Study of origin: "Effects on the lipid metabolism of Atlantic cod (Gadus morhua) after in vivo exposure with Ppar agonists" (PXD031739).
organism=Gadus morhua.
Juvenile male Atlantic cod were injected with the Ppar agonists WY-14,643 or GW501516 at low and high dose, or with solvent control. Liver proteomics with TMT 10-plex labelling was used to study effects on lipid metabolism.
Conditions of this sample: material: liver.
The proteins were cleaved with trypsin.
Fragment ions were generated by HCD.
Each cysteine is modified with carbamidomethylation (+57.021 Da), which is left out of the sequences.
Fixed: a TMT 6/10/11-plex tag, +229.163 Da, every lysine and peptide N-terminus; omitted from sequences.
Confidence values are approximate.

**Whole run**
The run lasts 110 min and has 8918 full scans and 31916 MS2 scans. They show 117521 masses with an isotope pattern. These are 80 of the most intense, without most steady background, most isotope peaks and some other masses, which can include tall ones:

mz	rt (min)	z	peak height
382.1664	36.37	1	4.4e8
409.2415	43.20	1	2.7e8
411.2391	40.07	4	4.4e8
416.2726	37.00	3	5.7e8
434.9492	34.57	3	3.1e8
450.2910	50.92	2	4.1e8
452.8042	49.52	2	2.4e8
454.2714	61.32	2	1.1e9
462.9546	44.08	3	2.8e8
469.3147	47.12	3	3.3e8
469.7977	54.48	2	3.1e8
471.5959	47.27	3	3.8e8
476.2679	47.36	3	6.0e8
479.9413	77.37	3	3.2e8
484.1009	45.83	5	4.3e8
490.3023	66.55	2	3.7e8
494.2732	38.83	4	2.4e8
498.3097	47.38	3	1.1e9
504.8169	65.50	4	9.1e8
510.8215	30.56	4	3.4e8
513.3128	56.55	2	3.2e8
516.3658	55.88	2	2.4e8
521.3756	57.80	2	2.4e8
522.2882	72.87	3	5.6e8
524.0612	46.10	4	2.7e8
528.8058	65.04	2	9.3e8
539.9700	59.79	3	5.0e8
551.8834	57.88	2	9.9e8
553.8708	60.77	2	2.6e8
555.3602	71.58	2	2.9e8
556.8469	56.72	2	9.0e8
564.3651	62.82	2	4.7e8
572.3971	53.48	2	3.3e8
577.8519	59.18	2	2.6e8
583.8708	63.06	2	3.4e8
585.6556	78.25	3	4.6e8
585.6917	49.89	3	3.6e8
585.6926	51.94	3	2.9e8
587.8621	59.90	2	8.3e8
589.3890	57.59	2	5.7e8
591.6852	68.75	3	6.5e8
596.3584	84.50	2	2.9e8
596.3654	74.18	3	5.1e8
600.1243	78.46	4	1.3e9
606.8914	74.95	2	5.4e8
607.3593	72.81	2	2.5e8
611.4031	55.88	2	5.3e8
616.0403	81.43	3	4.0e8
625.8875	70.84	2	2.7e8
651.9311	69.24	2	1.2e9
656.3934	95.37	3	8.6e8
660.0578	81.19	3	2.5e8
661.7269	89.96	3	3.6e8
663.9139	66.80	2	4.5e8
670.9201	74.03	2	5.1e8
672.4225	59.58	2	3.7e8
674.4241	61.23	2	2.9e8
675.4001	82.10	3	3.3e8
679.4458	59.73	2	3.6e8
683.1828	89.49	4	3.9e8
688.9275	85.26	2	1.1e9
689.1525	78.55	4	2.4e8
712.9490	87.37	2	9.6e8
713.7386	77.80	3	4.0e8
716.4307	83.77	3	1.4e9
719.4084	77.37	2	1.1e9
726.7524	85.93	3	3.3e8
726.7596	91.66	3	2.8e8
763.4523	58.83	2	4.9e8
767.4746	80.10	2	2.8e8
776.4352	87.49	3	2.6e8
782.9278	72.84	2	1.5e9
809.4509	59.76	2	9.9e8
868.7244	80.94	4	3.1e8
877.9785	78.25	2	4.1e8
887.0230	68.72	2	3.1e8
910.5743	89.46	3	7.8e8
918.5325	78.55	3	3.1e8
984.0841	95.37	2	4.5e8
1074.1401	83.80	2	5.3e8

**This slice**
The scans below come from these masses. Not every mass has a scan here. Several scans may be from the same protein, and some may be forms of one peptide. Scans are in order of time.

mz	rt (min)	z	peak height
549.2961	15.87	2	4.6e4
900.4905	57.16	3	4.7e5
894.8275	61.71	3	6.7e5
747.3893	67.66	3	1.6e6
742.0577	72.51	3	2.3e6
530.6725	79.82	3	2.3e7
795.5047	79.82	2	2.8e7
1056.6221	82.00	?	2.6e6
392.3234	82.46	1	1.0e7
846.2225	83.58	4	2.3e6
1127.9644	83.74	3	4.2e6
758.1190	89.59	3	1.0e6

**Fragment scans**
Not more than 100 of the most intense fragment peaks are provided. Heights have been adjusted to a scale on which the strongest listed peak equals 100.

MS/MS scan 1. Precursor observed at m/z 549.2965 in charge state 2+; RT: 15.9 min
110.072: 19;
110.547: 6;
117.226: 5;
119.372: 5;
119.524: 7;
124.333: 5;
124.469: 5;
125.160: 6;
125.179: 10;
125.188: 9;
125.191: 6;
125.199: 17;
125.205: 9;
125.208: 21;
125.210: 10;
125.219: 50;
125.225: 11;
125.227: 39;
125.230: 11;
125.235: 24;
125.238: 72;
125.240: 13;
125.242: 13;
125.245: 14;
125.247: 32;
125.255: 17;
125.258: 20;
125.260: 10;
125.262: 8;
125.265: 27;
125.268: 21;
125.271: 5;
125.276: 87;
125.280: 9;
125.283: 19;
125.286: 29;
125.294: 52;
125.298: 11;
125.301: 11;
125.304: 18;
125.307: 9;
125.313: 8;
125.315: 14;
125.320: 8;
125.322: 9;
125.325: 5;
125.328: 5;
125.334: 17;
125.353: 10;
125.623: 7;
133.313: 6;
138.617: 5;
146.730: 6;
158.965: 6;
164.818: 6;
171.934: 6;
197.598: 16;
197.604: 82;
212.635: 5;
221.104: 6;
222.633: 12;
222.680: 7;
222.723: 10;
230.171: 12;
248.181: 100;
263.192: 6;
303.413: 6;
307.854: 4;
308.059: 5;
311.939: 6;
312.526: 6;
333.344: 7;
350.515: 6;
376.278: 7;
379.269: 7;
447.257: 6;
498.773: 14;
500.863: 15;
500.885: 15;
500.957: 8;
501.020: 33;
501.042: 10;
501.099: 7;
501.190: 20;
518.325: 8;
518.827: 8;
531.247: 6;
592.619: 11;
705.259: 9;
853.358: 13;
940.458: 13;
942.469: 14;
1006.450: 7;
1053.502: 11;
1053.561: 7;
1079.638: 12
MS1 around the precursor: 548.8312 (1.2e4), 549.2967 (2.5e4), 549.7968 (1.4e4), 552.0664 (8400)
Peak annotations: nothing assigned
Assignment: none found

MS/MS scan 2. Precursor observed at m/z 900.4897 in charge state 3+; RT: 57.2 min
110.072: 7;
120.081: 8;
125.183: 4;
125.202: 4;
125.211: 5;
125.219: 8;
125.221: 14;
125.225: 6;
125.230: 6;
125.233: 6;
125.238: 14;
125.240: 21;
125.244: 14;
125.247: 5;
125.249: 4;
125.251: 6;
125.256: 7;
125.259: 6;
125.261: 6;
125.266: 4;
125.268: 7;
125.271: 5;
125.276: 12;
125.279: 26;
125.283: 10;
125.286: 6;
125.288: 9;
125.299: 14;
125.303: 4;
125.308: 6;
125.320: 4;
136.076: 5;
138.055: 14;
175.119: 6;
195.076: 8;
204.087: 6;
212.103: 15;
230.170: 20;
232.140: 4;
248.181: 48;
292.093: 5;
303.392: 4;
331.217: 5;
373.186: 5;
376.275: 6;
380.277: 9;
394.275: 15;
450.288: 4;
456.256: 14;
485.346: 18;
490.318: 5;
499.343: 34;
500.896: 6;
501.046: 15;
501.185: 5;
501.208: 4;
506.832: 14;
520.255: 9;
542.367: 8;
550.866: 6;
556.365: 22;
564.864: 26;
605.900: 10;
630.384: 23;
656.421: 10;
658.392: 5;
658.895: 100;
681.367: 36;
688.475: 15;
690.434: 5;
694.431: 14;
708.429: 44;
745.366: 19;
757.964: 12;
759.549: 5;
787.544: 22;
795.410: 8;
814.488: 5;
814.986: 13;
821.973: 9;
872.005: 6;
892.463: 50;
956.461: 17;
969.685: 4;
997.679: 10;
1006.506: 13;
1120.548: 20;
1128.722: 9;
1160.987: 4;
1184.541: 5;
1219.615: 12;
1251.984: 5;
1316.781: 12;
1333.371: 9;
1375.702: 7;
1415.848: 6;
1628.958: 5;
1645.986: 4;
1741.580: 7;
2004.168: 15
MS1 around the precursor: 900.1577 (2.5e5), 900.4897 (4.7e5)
Peak annotations: 175.119 = y_1+, 212.103 = y_3++, 230.170 = tag ion, 331.217 = b_1+, 373.186 = y_7++, 394.275 = b_3++, 456.256 = y_4-CH4SO+, 499.343 = b_5++, 520.255 = y_4+, 564.864 = b_6++, 630.384 = b_7++, 658.895 = b_8++, 681.367 = y_7-CH4SO+, 688.475 = b_2+, 708.429 = b_9++, 745.366 = y_7+, 757.964 = b_10++, 759.549 = a_3+, 787.544 = b_3+, 795.410 = y_8-CH4SO+, 814.986 = b_11++, 872.005 = b_12++, 892.463 = y_9-CH4SO+, 956.461 = y_9+, 969.685 = a_5+, 997.679 = b_5+, 1006.506 = y_10-CH4SO+, 1120.548 = y_11-CH4SO+, 1128.722 = b_6+, 1184.541 = y_11+, 1219.615 = y_12-CH4SO+, 1316.781 = b_8+, 1375.702 = y_14-CH4SO+, 1415.848 = b_9+, 1628.958 = b_11+
Assignment: TKVPIMMGVVNNPNPGAPTM[+15.9949]R via the M+1 peak
ID confidence: 98%
Other candidates: none
Protein: Serpin domain-containing protein (A0A8C4ZCE2)

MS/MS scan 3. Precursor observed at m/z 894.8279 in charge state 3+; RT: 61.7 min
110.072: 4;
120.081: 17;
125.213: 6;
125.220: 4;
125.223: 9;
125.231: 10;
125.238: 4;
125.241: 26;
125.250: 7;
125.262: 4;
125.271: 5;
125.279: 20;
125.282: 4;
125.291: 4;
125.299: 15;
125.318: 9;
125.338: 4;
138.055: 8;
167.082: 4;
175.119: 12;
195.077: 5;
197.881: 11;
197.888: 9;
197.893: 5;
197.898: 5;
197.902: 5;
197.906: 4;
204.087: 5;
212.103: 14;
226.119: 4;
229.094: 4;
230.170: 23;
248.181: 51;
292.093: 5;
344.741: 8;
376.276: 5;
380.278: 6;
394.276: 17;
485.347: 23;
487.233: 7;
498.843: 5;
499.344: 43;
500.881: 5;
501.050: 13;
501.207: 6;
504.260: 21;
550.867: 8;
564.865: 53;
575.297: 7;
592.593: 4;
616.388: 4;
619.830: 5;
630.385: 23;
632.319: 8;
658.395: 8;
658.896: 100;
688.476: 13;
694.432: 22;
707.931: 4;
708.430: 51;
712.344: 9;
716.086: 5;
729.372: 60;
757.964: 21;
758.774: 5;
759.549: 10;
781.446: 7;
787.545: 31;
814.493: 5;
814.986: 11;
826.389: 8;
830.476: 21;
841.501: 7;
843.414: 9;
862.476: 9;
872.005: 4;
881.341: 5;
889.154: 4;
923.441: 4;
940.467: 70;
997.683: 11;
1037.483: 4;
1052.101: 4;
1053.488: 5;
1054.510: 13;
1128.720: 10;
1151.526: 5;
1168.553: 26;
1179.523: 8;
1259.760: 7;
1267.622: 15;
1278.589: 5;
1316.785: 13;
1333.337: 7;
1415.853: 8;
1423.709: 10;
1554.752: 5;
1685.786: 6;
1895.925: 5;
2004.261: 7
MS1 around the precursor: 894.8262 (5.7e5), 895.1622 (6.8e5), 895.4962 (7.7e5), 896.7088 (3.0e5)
Peak annotations: 175.119 = y_1+, 212.103 = internal NP, 226.119 = internal PGA, 229.094 = internal NN, 230.170 = tag ion, 344.741 = b_2++, 394.276 = b_3++, 487.233 = y_4-NH3+, 499.344 = b_5++, 504.260 = y_4+, 564.865 = b_6++, 575.297 = y_5+, 630.385 = b_7++, 632.319 = y_6+, 658.896 = b_8++, 688.476 = b_2+, 708.430 = b_9++, 712.344 = y_7-NH3+, 729.372 = y_7+, 757.964 = b_10++, 759.549 = a_3+, 787.545 = b_3+, 814.986 = b_11++, 826.389 = y_8-NH3+, 843.414 = y_8+, 872.005 = b_12++, 889.154 = precursor-NH3+++, 923.441 = y_9-NH3+, 940.467 = y_9+, 997.683 = b_5+, 1037.483 = y_10-NH3+, 1054.510 = y_10+, 1128.720 = b_6+, 1151.526 = y_11-NH3+, 1168.553 = y_11+, 1259.760 = b_7+, 1267.622 = y_12+, 1316.785 = b_8+, 1415.853 = b_9+, 1423.709 = y_14+, 1554.752 = y_15+, 1685.786 = y_16+, 1895.925 = y_18+
Assignment: TKVPIMMGVVNNPNPGAPTMR
ID confidence: 99%
Other candidates: none
Protein: Serpin domain-containing protein (A0A8C4ZCE2)

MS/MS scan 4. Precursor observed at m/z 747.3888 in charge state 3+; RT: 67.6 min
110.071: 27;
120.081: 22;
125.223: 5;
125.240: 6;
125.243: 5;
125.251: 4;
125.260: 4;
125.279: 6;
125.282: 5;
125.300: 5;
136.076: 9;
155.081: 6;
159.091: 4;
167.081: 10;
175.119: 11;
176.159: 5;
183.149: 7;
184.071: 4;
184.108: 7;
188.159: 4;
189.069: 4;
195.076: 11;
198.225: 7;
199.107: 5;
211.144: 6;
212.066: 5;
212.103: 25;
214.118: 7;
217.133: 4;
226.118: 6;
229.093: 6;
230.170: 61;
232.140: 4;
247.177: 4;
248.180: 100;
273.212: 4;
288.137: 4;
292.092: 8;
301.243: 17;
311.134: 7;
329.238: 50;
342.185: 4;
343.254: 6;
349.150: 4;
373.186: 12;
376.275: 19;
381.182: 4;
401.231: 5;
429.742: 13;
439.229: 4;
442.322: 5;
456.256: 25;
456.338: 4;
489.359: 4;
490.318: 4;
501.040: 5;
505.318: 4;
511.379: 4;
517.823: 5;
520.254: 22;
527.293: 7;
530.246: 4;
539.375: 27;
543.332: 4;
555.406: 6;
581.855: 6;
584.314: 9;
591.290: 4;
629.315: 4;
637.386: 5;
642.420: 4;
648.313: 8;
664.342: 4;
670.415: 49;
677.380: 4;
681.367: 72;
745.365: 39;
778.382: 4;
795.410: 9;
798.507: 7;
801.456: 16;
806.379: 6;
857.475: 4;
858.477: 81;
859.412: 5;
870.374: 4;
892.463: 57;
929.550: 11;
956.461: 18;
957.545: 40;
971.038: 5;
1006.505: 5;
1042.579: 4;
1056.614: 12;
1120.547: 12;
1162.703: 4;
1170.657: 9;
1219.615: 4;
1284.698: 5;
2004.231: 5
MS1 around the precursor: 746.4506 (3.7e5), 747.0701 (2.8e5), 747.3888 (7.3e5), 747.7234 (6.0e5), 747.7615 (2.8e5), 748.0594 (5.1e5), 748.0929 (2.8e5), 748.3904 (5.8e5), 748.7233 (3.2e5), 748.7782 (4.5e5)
Peak annotations: 175.119 = y_1+, 212.103 = y_3++, 226.118 = internal PGA, 230.170 = tag ion, 288.137 = internal MGV, 301.243 = a_1+, 329.238 = b_1+, 342.185 = internal PIM, 373.186 = y_7++, 456.256 = y_4-CH4SO+, 511.379 = a_3+, 520.254 = y_4+, 527.293 = y_5-CH4SO+, 530.246 = internal PIMMG, 539.375 = b_3+, 584.314 = y_6-CH4SO+, 591.290 = y_5+, 629.315 = internal PIMMGV, 642.420 = a_4+, 648.313 = y_6+, 670.415 = b_4+, 681.367 = y_7-CH4SO+, 745.365 = y_7+, 795.410 = y_8-CH4SO+, 801.456 = b_5+, 858.477 = b_6+, 859.412 = y_8+, 892.463 = y_9-CH4SO+, 929.550 = a_7+, 956.461 = y_9+, 957.545 = b_7+, 1006.505 = y_10-CH4SO+, 1056.614 = b_8+, 1120.547 = y_11-CH4SO+, 1170.657 = b_9+, 1219.615 = y_12-CH4SO+, 1284.698 = b_10+
Assignment: VPIMMGVVNNPNPGAPTM[+15.9949]R
ID confidence: 99%
Other candidates: none
Protein: Serpin domain-containing protein (A0A8C4ZCE2)

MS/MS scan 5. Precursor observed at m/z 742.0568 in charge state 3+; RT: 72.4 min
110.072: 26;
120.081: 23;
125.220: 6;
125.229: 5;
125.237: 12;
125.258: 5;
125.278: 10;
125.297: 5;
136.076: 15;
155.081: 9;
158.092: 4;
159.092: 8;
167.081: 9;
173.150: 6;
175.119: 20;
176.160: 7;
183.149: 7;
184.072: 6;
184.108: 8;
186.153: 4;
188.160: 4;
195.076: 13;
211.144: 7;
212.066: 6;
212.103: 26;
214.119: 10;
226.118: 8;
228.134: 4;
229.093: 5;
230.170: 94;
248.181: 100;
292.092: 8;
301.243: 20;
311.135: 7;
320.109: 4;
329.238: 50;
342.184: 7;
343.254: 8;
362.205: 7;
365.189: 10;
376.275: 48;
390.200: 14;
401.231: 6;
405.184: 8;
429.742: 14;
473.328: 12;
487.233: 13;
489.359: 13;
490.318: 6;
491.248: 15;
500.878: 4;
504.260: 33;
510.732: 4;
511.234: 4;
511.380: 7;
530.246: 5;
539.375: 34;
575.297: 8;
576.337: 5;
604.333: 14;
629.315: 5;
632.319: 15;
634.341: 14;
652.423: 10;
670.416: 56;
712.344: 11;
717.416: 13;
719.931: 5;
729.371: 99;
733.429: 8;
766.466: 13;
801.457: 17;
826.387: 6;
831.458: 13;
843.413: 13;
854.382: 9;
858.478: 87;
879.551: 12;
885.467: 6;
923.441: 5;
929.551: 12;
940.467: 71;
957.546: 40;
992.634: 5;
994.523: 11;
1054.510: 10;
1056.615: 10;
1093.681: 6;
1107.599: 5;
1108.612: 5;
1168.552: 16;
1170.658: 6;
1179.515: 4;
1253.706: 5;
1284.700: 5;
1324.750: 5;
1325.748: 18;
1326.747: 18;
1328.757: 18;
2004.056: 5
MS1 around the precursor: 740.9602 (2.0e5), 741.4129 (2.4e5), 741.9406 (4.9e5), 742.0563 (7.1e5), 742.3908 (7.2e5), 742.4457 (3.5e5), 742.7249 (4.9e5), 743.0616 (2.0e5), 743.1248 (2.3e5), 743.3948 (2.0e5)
Against scan 4, the neutral mass is about 16.00 Da lighter. Shared peaks include scan 4's b_4+, b_5+, b_6+, b_7+, b_8+, b_9+, b_10+ and y_1+. Moved by the same mass, divided by the ion's charge: that scan's y_4+ to 504.260, y_5+ to 575.297, y_6+ to 632.319, y_7+ to 729.371, y_7++ to 365.189.
Peak annotations: 155.081 = internal PG, 158.092 = y_1-NH3+, 175.119 = y_1+, 183.149 = internal PI-CO, 184.108 = internal NP-CO, 211.144 = internal PI, 212.103 = internal NP, 214.119 = internal VN, 226.118 = internal PGA, 229.093 = internal NN, 230.170 = tag ion, 301.243 = a_1+, 320.109 = internal MMG, 329.238 = b_1+, 342.184 = internal PIM, 365.189 = y_7++, 487.233 = y_4-NH3+, 504.260 = y_4+, 511.380 = a_3+, 530.246 = internal PIMMG, 539.375 = b_3+, 575.297 = y_5+, 629.315 = internal PIMMGV, 632.319 = y_6+, 670.416 = b_4+, 712.344 = y_7-NH3+, 729.371 = y_7+, 801.457 = b_5+, 826.387 = y_8-NH3+, 843.413 = y_8+, 858.478 = b_6+, 923.441 = y_9-NH3+, 929.551 = a_7+, 940.467 = y_9+, 957.546 = b_7+, 1054.510 = y_10+, 1056.615 = b_8+, 1168.552 = y_11+, 1170.658 = b_9+, 1284.700 = b_10+
Assignment: VPIMMGVVNNPNPGAPTMR
ID confidence: 99%
Other candidates: none
Protein: Serpin domain-containing protein (A0A8C4ZCE2)

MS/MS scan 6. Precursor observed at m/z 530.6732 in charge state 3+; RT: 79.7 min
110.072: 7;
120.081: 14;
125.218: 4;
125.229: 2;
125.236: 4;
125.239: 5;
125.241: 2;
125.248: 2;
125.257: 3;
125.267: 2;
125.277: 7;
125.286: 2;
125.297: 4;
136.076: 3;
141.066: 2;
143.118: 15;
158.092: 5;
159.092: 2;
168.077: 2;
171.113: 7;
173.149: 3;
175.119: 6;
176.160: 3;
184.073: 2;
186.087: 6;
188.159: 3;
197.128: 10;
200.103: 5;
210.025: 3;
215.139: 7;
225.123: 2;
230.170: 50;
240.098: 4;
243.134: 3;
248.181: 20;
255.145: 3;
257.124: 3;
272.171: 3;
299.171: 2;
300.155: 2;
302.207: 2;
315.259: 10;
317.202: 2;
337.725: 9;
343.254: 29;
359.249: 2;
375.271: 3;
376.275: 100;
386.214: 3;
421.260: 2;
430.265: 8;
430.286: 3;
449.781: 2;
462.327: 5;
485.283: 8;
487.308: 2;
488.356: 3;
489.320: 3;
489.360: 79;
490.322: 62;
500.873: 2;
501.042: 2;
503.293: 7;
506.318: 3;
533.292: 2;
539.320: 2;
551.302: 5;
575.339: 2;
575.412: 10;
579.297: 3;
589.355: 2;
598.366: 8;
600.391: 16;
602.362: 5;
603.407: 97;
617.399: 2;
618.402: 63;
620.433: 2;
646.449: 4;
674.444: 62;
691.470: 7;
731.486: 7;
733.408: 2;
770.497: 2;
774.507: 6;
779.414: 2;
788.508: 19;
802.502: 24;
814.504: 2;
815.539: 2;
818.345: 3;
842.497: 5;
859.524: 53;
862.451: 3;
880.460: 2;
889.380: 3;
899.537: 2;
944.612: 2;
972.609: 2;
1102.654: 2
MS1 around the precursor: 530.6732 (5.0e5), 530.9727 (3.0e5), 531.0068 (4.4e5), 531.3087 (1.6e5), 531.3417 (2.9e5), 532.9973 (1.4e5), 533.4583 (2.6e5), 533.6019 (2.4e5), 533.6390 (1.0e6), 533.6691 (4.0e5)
Peak annotations: 120.081 = imm F, 143.118 = internal GL-CO, 158.092 = internal QG-CO, 171.113 = internal GL, 186.087 = internal QG, 200.103 = internal AQ, 215.139 = internal LE-CO, 225.123 = internal LE-H2O, 230.170 = tag ion, 243.134 = internal LE, 257.124 = internal AQG, 299.171 = internal QGL, 300.155 = internal GLE, 315.259 = a_1+, 343.254 = b_1+, 359.249 = y_1-NH3+, 376.275 = y_1+, 449.781 = y_6-H2O++, 462.327 = a_2+, 489.360 = y_2+, 490.322 = b_2+, 575.412 = a_3+, 600.391 = y_3-H2O+, 603.407 = b_3+, 618.402 = y_3+, 646.449 = a_4+, 674.444 = b_4+, 731.486 = y_4+, 770.497 = y_5-H2O+, 774.507 = a_5+, 788.508 = y_5+, 802.502 = b_5+, 842.497 = b_6-NH3+, 859.524 = b_6+, 899.537 = y_6-NH3+, 944.612 = a_7+, 972.609 = b_7+
Assignment: IFLAQGLELK
ID confidence: 99%
Other candidates: none
Protein: Serpin domain-containing protein (A0A8C4ZCE2)

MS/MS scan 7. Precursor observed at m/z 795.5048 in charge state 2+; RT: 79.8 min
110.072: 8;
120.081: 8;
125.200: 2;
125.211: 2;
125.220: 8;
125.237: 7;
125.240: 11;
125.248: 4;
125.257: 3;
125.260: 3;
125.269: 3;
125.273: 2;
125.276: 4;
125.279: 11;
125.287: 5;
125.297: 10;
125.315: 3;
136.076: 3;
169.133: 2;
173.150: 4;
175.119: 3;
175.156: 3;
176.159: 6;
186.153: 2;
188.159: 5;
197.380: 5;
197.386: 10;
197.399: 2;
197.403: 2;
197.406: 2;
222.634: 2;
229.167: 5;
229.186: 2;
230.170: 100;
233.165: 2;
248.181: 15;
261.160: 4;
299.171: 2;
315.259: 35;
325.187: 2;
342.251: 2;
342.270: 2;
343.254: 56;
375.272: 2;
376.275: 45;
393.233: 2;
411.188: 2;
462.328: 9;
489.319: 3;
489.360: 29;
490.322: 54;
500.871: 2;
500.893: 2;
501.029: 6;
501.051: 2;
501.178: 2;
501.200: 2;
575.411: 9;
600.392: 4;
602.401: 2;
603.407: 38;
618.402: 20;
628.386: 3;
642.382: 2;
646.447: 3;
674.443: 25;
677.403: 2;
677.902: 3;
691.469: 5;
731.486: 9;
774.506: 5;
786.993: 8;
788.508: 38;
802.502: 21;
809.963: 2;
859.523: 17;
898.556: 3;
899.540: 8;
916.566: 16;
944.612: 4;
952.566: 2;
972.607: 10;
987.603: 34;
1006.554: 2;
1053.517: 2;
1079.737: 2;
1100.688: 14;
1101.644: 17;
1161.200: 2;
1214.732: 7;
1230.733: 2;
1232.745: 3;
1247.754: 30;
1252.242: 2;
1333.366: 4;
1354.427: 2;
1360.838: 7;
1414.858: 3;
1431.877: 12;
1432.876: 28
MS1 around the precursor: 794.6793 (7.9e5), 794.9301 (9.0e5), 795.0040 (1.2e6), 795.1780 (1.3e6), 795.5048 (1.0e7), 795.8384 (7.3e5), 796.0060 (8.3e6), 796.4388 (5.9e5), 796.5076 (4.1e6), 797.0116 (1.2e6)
Same neutral mass as scan 6, at another charge and at about the same time. Shared peaks include that scan's b_5+, b_6+, b_7+, y_1+, y_2+, y_3+, y_4+ and y_5+.
Peak annotations: 120.081 = imm F, 230.170 = tag ion, 233.165 = internal FL-CO, 261.160 = internal FL, 299.171 = internal QGL, 315.259 = a_1+, 343.254 = b_1+, 376.275 = y_1+, 462.328 = a_2+, 489.360 = y_2+, 490.322 = b_2+, 575.411 = a_3+, 600.392 = y_3-H2O+, 603.407 = b_3+, 618.402 = y_3+, 646.447 = a_4+, 674.443 = b_4+, 731.486 = y_4+, 774.506 = a_5+, 786.993 = precursor-NH3++, 788.508 = y_5+, 802.502 = b_5+, 859.523 = b_6+, 898.556 = y_6-H2O+, 899.540 = y_6-NH3+, 916.566 = y_6+, 944.612 = a_7+, 972.607 = b_7+, 987.603 = y_7+, 1100.688 = y_8+, 1101.644 = b_8+, 1214.732 = b_9+, 1230.733 = y_9-NH3+, 1247.754 = y_9+
Assignment: IFLAQGLELK
ID confidence: 99%
Other candidates: none
Protein: Serpin domain-containing protein (A0A8C4ZCE2)

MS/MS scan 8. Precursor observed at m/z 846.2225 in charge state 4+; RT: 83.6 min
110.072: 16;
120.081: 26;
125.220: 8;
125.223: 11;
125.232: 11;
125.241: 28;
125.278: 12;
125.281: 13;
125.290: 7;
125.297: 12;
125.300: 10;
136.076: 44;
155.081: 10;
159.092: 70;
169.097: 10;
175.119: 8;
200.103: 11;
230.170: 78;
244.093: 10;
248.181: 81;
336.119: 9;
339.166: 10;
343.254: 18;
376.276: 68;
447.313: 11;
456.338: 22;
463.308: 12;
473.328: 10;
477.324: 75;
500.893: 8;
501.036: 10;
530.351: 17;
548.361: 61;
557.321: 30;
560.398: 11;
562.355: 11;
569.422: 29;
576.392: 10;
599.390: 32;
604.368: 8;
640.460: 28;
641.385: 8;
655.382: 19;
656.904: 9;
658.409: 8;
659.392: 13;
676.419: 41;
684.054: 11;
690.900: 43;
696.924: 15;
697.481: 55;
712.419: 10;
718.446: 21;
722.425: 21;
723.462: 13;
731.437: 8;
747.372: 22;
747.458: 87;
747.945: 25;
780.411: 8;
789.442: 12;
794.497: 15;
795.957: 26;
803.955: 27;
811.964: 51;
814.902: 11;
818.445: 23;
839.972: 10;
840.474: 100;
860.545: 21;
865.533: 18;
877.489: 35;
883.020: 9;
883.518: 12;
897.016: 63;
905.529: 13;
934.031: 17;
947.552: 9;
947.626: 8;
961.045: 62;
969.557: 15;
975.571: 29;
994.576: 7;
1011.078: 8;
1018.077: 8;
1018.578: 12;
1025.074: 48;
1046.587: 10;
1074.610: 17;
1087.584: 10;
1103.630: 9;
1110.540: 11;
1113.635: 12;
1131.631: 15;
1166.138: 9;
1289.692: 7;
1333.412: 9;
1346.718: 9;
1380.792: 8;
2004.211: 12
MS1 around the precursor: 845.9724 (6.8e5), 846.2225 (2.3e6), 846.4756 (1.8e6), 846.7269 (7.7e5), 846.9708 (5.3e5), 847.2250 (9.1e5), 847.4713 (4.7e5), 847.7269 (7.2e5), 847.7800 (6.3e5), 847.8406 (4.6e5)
Peak annotations: 120.081 = imm F, 136.076 = imm Y, 159.092 = imm W, 200.103 = internal AQ, 230.170 = tag ion, 376.276 = y_1+, 477.324 = y_2+, 530.351 = y_3-H2O+, 548.361 = y_3+, 557.321 = b_5++, 655.382 = b_7++, 658.409 = y_4-H2O+, 659.392 = y_4-NH3+, 676.419 = y_4+, 690.900 = b_8++, 747.458 = y_5+, 811.964 = b_10++, 840.474 = b_11++, 897.016 = b_12++, 961.045 = b_13++, 1025.074 = b_14++, 1074.610 = b_15++, 1113.635 = b_5+, 1131.631 = b_16++, 1166.138 = b_17-H2O++, 1380.792 = b_8+
Assignment: FYESKPVALEGLQQVNSWVAQATK via the M+1 peak
ID confidence: 60%
Other candidates: FYESKPVALEGLQQVN[+0.9840]SWVAQATK, probability 35%
A deamidated peptide is hard to tell from a heavier isotope of the unmodified one.
Protein: Serpin domain-containing protein (A0A8C4ZCE2)

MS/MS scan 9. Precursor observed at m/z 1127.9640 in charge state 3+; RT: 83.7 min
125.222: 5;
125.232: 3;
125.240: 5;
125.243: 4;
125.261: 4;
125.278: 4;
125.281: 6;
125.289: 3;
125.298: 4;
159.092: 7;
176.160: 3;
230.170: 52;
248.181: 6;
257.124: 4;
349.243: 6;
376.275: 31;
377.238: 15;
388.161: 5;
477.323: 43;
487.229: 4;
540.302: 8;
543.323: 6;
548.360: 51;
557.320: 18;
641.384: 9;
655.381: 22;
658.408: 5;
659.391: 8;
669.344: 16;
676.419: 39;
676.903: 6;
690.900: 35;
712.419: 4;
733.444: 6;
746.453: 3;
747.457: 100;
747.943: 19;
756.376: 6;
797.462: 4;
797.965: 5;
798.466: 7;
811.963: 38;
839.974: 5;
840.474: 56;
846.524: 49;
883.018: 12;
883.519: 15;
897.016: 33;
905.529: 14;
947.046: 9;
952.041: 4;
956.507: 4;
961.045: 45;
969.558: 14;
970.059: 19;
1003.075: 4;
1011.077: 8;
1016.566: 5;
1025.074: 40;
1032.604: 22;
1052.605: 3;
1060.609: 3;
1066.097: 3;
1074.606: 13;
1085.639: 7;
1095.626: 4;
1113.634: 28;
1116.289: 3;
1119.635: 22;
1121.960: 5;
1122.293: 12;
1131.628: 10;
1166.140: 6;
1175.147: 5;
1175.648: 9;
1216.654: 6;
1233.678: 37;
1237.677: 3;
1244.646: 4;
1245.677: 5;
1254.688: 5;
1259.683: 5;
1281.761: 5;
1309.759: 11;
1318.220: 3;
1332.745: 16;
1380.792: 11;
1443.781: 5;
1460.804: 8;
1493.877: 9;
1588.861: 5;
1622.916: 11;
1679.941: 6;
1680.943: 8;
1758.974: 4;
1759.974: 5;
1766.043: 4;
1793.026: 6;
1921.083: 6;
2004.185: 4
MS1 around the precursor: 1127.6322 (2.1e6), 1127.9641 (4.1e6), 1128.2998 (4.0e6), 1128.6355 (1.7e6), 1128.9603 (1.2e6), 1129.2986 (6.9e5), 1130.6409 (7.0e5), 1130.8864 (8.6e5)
Peak annotations: 159.092 = imm W, 230.170 = tag ion, 257.124 = internal QQ, 349.243 = a_1+, 376.275 = y_1+, 377.238 = b_1+, 388.161 = internal NSW, 477.323 = y_2+, 487.229 = internal VNSW, 540.302 = b_2+, 548.360 = y_3+, 557.320 = b_5++, 655.381 = b_7++, 658.408 = y_4-H2O+, 659.391 = y_4-NH3+, 669.344 = b_3+, 676.419 = y_4+, 690.900 = b_8++, 747.457 = y_5+, 756.376 = b_4+, 811.963 = b_10++, 840.474 = b_11++, 846.524 = y_6+, 897.016 = b_12++, 952.041 = b_13-H2O++, 961.045 = b_13++, 1016.566 = b_14-NH3++, 1025.074 = b_14++, 1032.604 = y_7+, 1066.097 = b_15-NH3++, 1074.606 = b_15++, 1085.639 = a_5+, 1095.626 = b_5-H2O+, 1113.634 = b_5+, 1119.635 = y_8+, 1121.960 = precursor-NH3+++, 1122.293 = precursor-NH3+++ isotope, 1131.628 = b_16++, 1166.140 = b_17-H2O++, 1175.147 = b_17++, 1175.648 = b_17++ isotope, 1216.654 = y_9-NH3+, 1233.678 = y_9+, 1259.683 = b_18-NH3++, 1281.761 = a_7+, 1309.759 = b_7+, 1332.745 = y_10+, 1380.792 = b_8+, 1443.781 = y_11-NH3+, 1460.804 = y_11+, 1493.877 = b_9+, 1588.861 = y_12+, 1622.916 = b_10+, 1679.941 = b_11+, 1680.943 = b_11+ isotope, 1758.974 = y_14+, 1759.974 = y_14+ isotope, 1793.026 = b_12+, 1921.083 = b_13+
Assignment: FYESKPVALEGLQQVNSWVAQATK via the M+1 peak
ID confidence: 99%
Other candidates: none
Protein: Serpin domain-containing protein (A0A8C4ZCE2)

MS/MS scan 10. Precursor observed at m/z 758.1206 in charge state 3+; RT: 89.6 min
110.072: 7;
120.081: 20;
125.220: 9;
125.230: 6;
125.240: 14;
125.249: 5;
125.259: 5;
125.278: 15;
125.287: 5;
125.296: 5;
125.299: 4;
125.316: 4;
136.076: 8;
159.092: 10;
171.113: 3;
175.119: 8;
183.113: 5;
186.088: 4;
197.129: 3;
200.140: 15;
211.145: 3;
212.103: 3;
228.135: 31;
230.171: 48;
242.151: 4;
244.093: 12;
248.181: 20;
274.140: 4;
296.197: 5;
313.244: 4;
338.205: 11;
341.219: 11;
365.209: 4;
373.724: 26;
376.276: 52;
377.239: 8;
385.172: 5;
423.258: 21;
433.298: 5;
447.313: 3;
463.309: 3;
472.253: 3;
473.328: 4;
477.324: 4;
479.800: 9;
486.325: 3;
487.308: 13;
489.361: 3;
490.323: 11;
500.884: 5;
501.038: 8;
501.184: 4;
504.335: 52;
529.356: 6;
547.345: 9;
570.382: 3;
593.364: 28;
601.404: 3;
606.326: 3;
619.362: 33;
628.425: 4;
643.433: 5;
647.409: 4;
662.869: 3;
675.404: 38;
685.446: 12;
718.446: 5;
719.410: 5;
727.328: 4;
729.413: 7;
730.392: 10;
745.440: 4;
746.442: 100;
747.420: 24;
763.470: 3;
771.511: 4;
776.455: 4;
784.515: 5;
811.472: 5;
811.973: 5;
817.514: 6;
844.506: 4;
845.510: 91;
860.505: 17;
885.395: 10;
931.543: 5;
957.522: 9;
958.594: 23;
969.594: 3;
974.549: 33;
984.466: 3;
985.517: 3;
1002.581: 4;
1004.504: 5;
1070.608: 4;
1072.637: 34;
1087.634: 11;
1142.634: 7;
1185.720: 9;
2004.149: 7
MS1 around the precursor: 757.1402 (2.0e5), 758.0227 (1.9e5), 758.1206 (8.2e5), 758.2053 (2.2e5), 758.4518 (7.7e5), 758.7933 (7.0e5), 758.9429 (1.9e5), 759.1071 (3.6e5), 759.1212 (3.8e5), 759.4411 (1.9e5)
Peak annotations: 120.081 = imm F, 171.113 = internal LG, 186.088 = internal GQ, 200.140 = internal IN-CO, 228.135 = internal IN, 230.171 = tag ion, 242.151 = internal LQ, 244.093 = internal QD, 341.219 = internal INL, 365.209 = y_4-H2O++, 376.276 = y_1+, 377.239 = b_1+, 486.325 = y_2-H2O+, 487.308 = y_2-NH3+, 490.323 = b_2+, 504.335 = y_2+, 547.345 = b_3+, 619.362 = y_3+, 647.409 = a_4+, 675.404 = b_4+, 718.446 = a_5+, 729.413 = b_5-NH3+, 730.392 = y_4-NH3+, 746.442 = b_5+, 747.420 = y_4+, 817.514 = a_6+, 845.510 = b_6+, 860.505 = y_5+, 957.522 = y_6-NH3+, 958.594 = b_7+, 974.549 = y_6+, 1070.608 = y_7-NH3+, 1072.637 = b_8+, 1087.634 = y_7+, 1185.720 = b_9+
Assignment: FLGQAVINLLNLQDQK
ID confidence: 99%
Other candidates: none
Protein: Rab11 family-interacting protein 1 (rab11fip1a, A0A8C4Z4C1)

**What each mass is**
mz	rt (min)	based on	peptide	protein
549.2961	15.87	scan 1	not assigned	-
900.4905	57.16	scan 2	TKVPIMMGVVNNPNPGAPTM[+15.9949]R via the M+1 peak	Serpin domain-containing protein (A0A8C4ZCE2)
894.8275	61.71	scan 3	TKVPIMMGVVNNPNPGAPTMR	Serpin domain-containing protein (A0A8C4ZCE2)
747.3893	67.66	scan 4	VPIMMGVVNNPNPGAPTM[+15.9949]R	Serpin domain-containing protein (A0A8C4ZCE2)
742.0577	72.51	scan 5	VPIMMGVVNNPNPGAPTMR	Serpin domain-containing protein (A0A8C4ZCE2)
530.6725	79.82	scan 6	IFLAQGLELK	Serpin domain-containing protein (A0A8C4ZCE2)
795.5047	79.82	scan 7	IFLAQGLELK	Serpin domain-containing protein (A0A8C4ZCE2)
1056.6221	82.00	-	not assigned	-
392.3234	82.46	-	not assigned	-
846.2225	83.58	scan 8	FYESKPVALEGLQQVNSWVAQATK via the M+1 peak (uncertain)	Serpin domain-containing protein (A0A8C4ZCE2)
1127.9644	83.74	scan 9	FYESKPVALEGLQQVNSWVAQATK via the M+1 peak	Serpin domain-containing protein (A0A8C4ZCE2)
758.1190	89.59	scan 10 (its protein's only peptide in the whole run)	FLGQAVINLLNLQDQK	rab11fip1a (rests on one peptide)

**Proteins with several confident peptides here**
- Scans 2, 3, 4, 5, 6, 7, 8 and 9: 4 peptides of Serpin domain-containing protein (A0A8C4ZCE2). These scans cover residues 178-187, 197-220 and 429-449 of its 476 residues.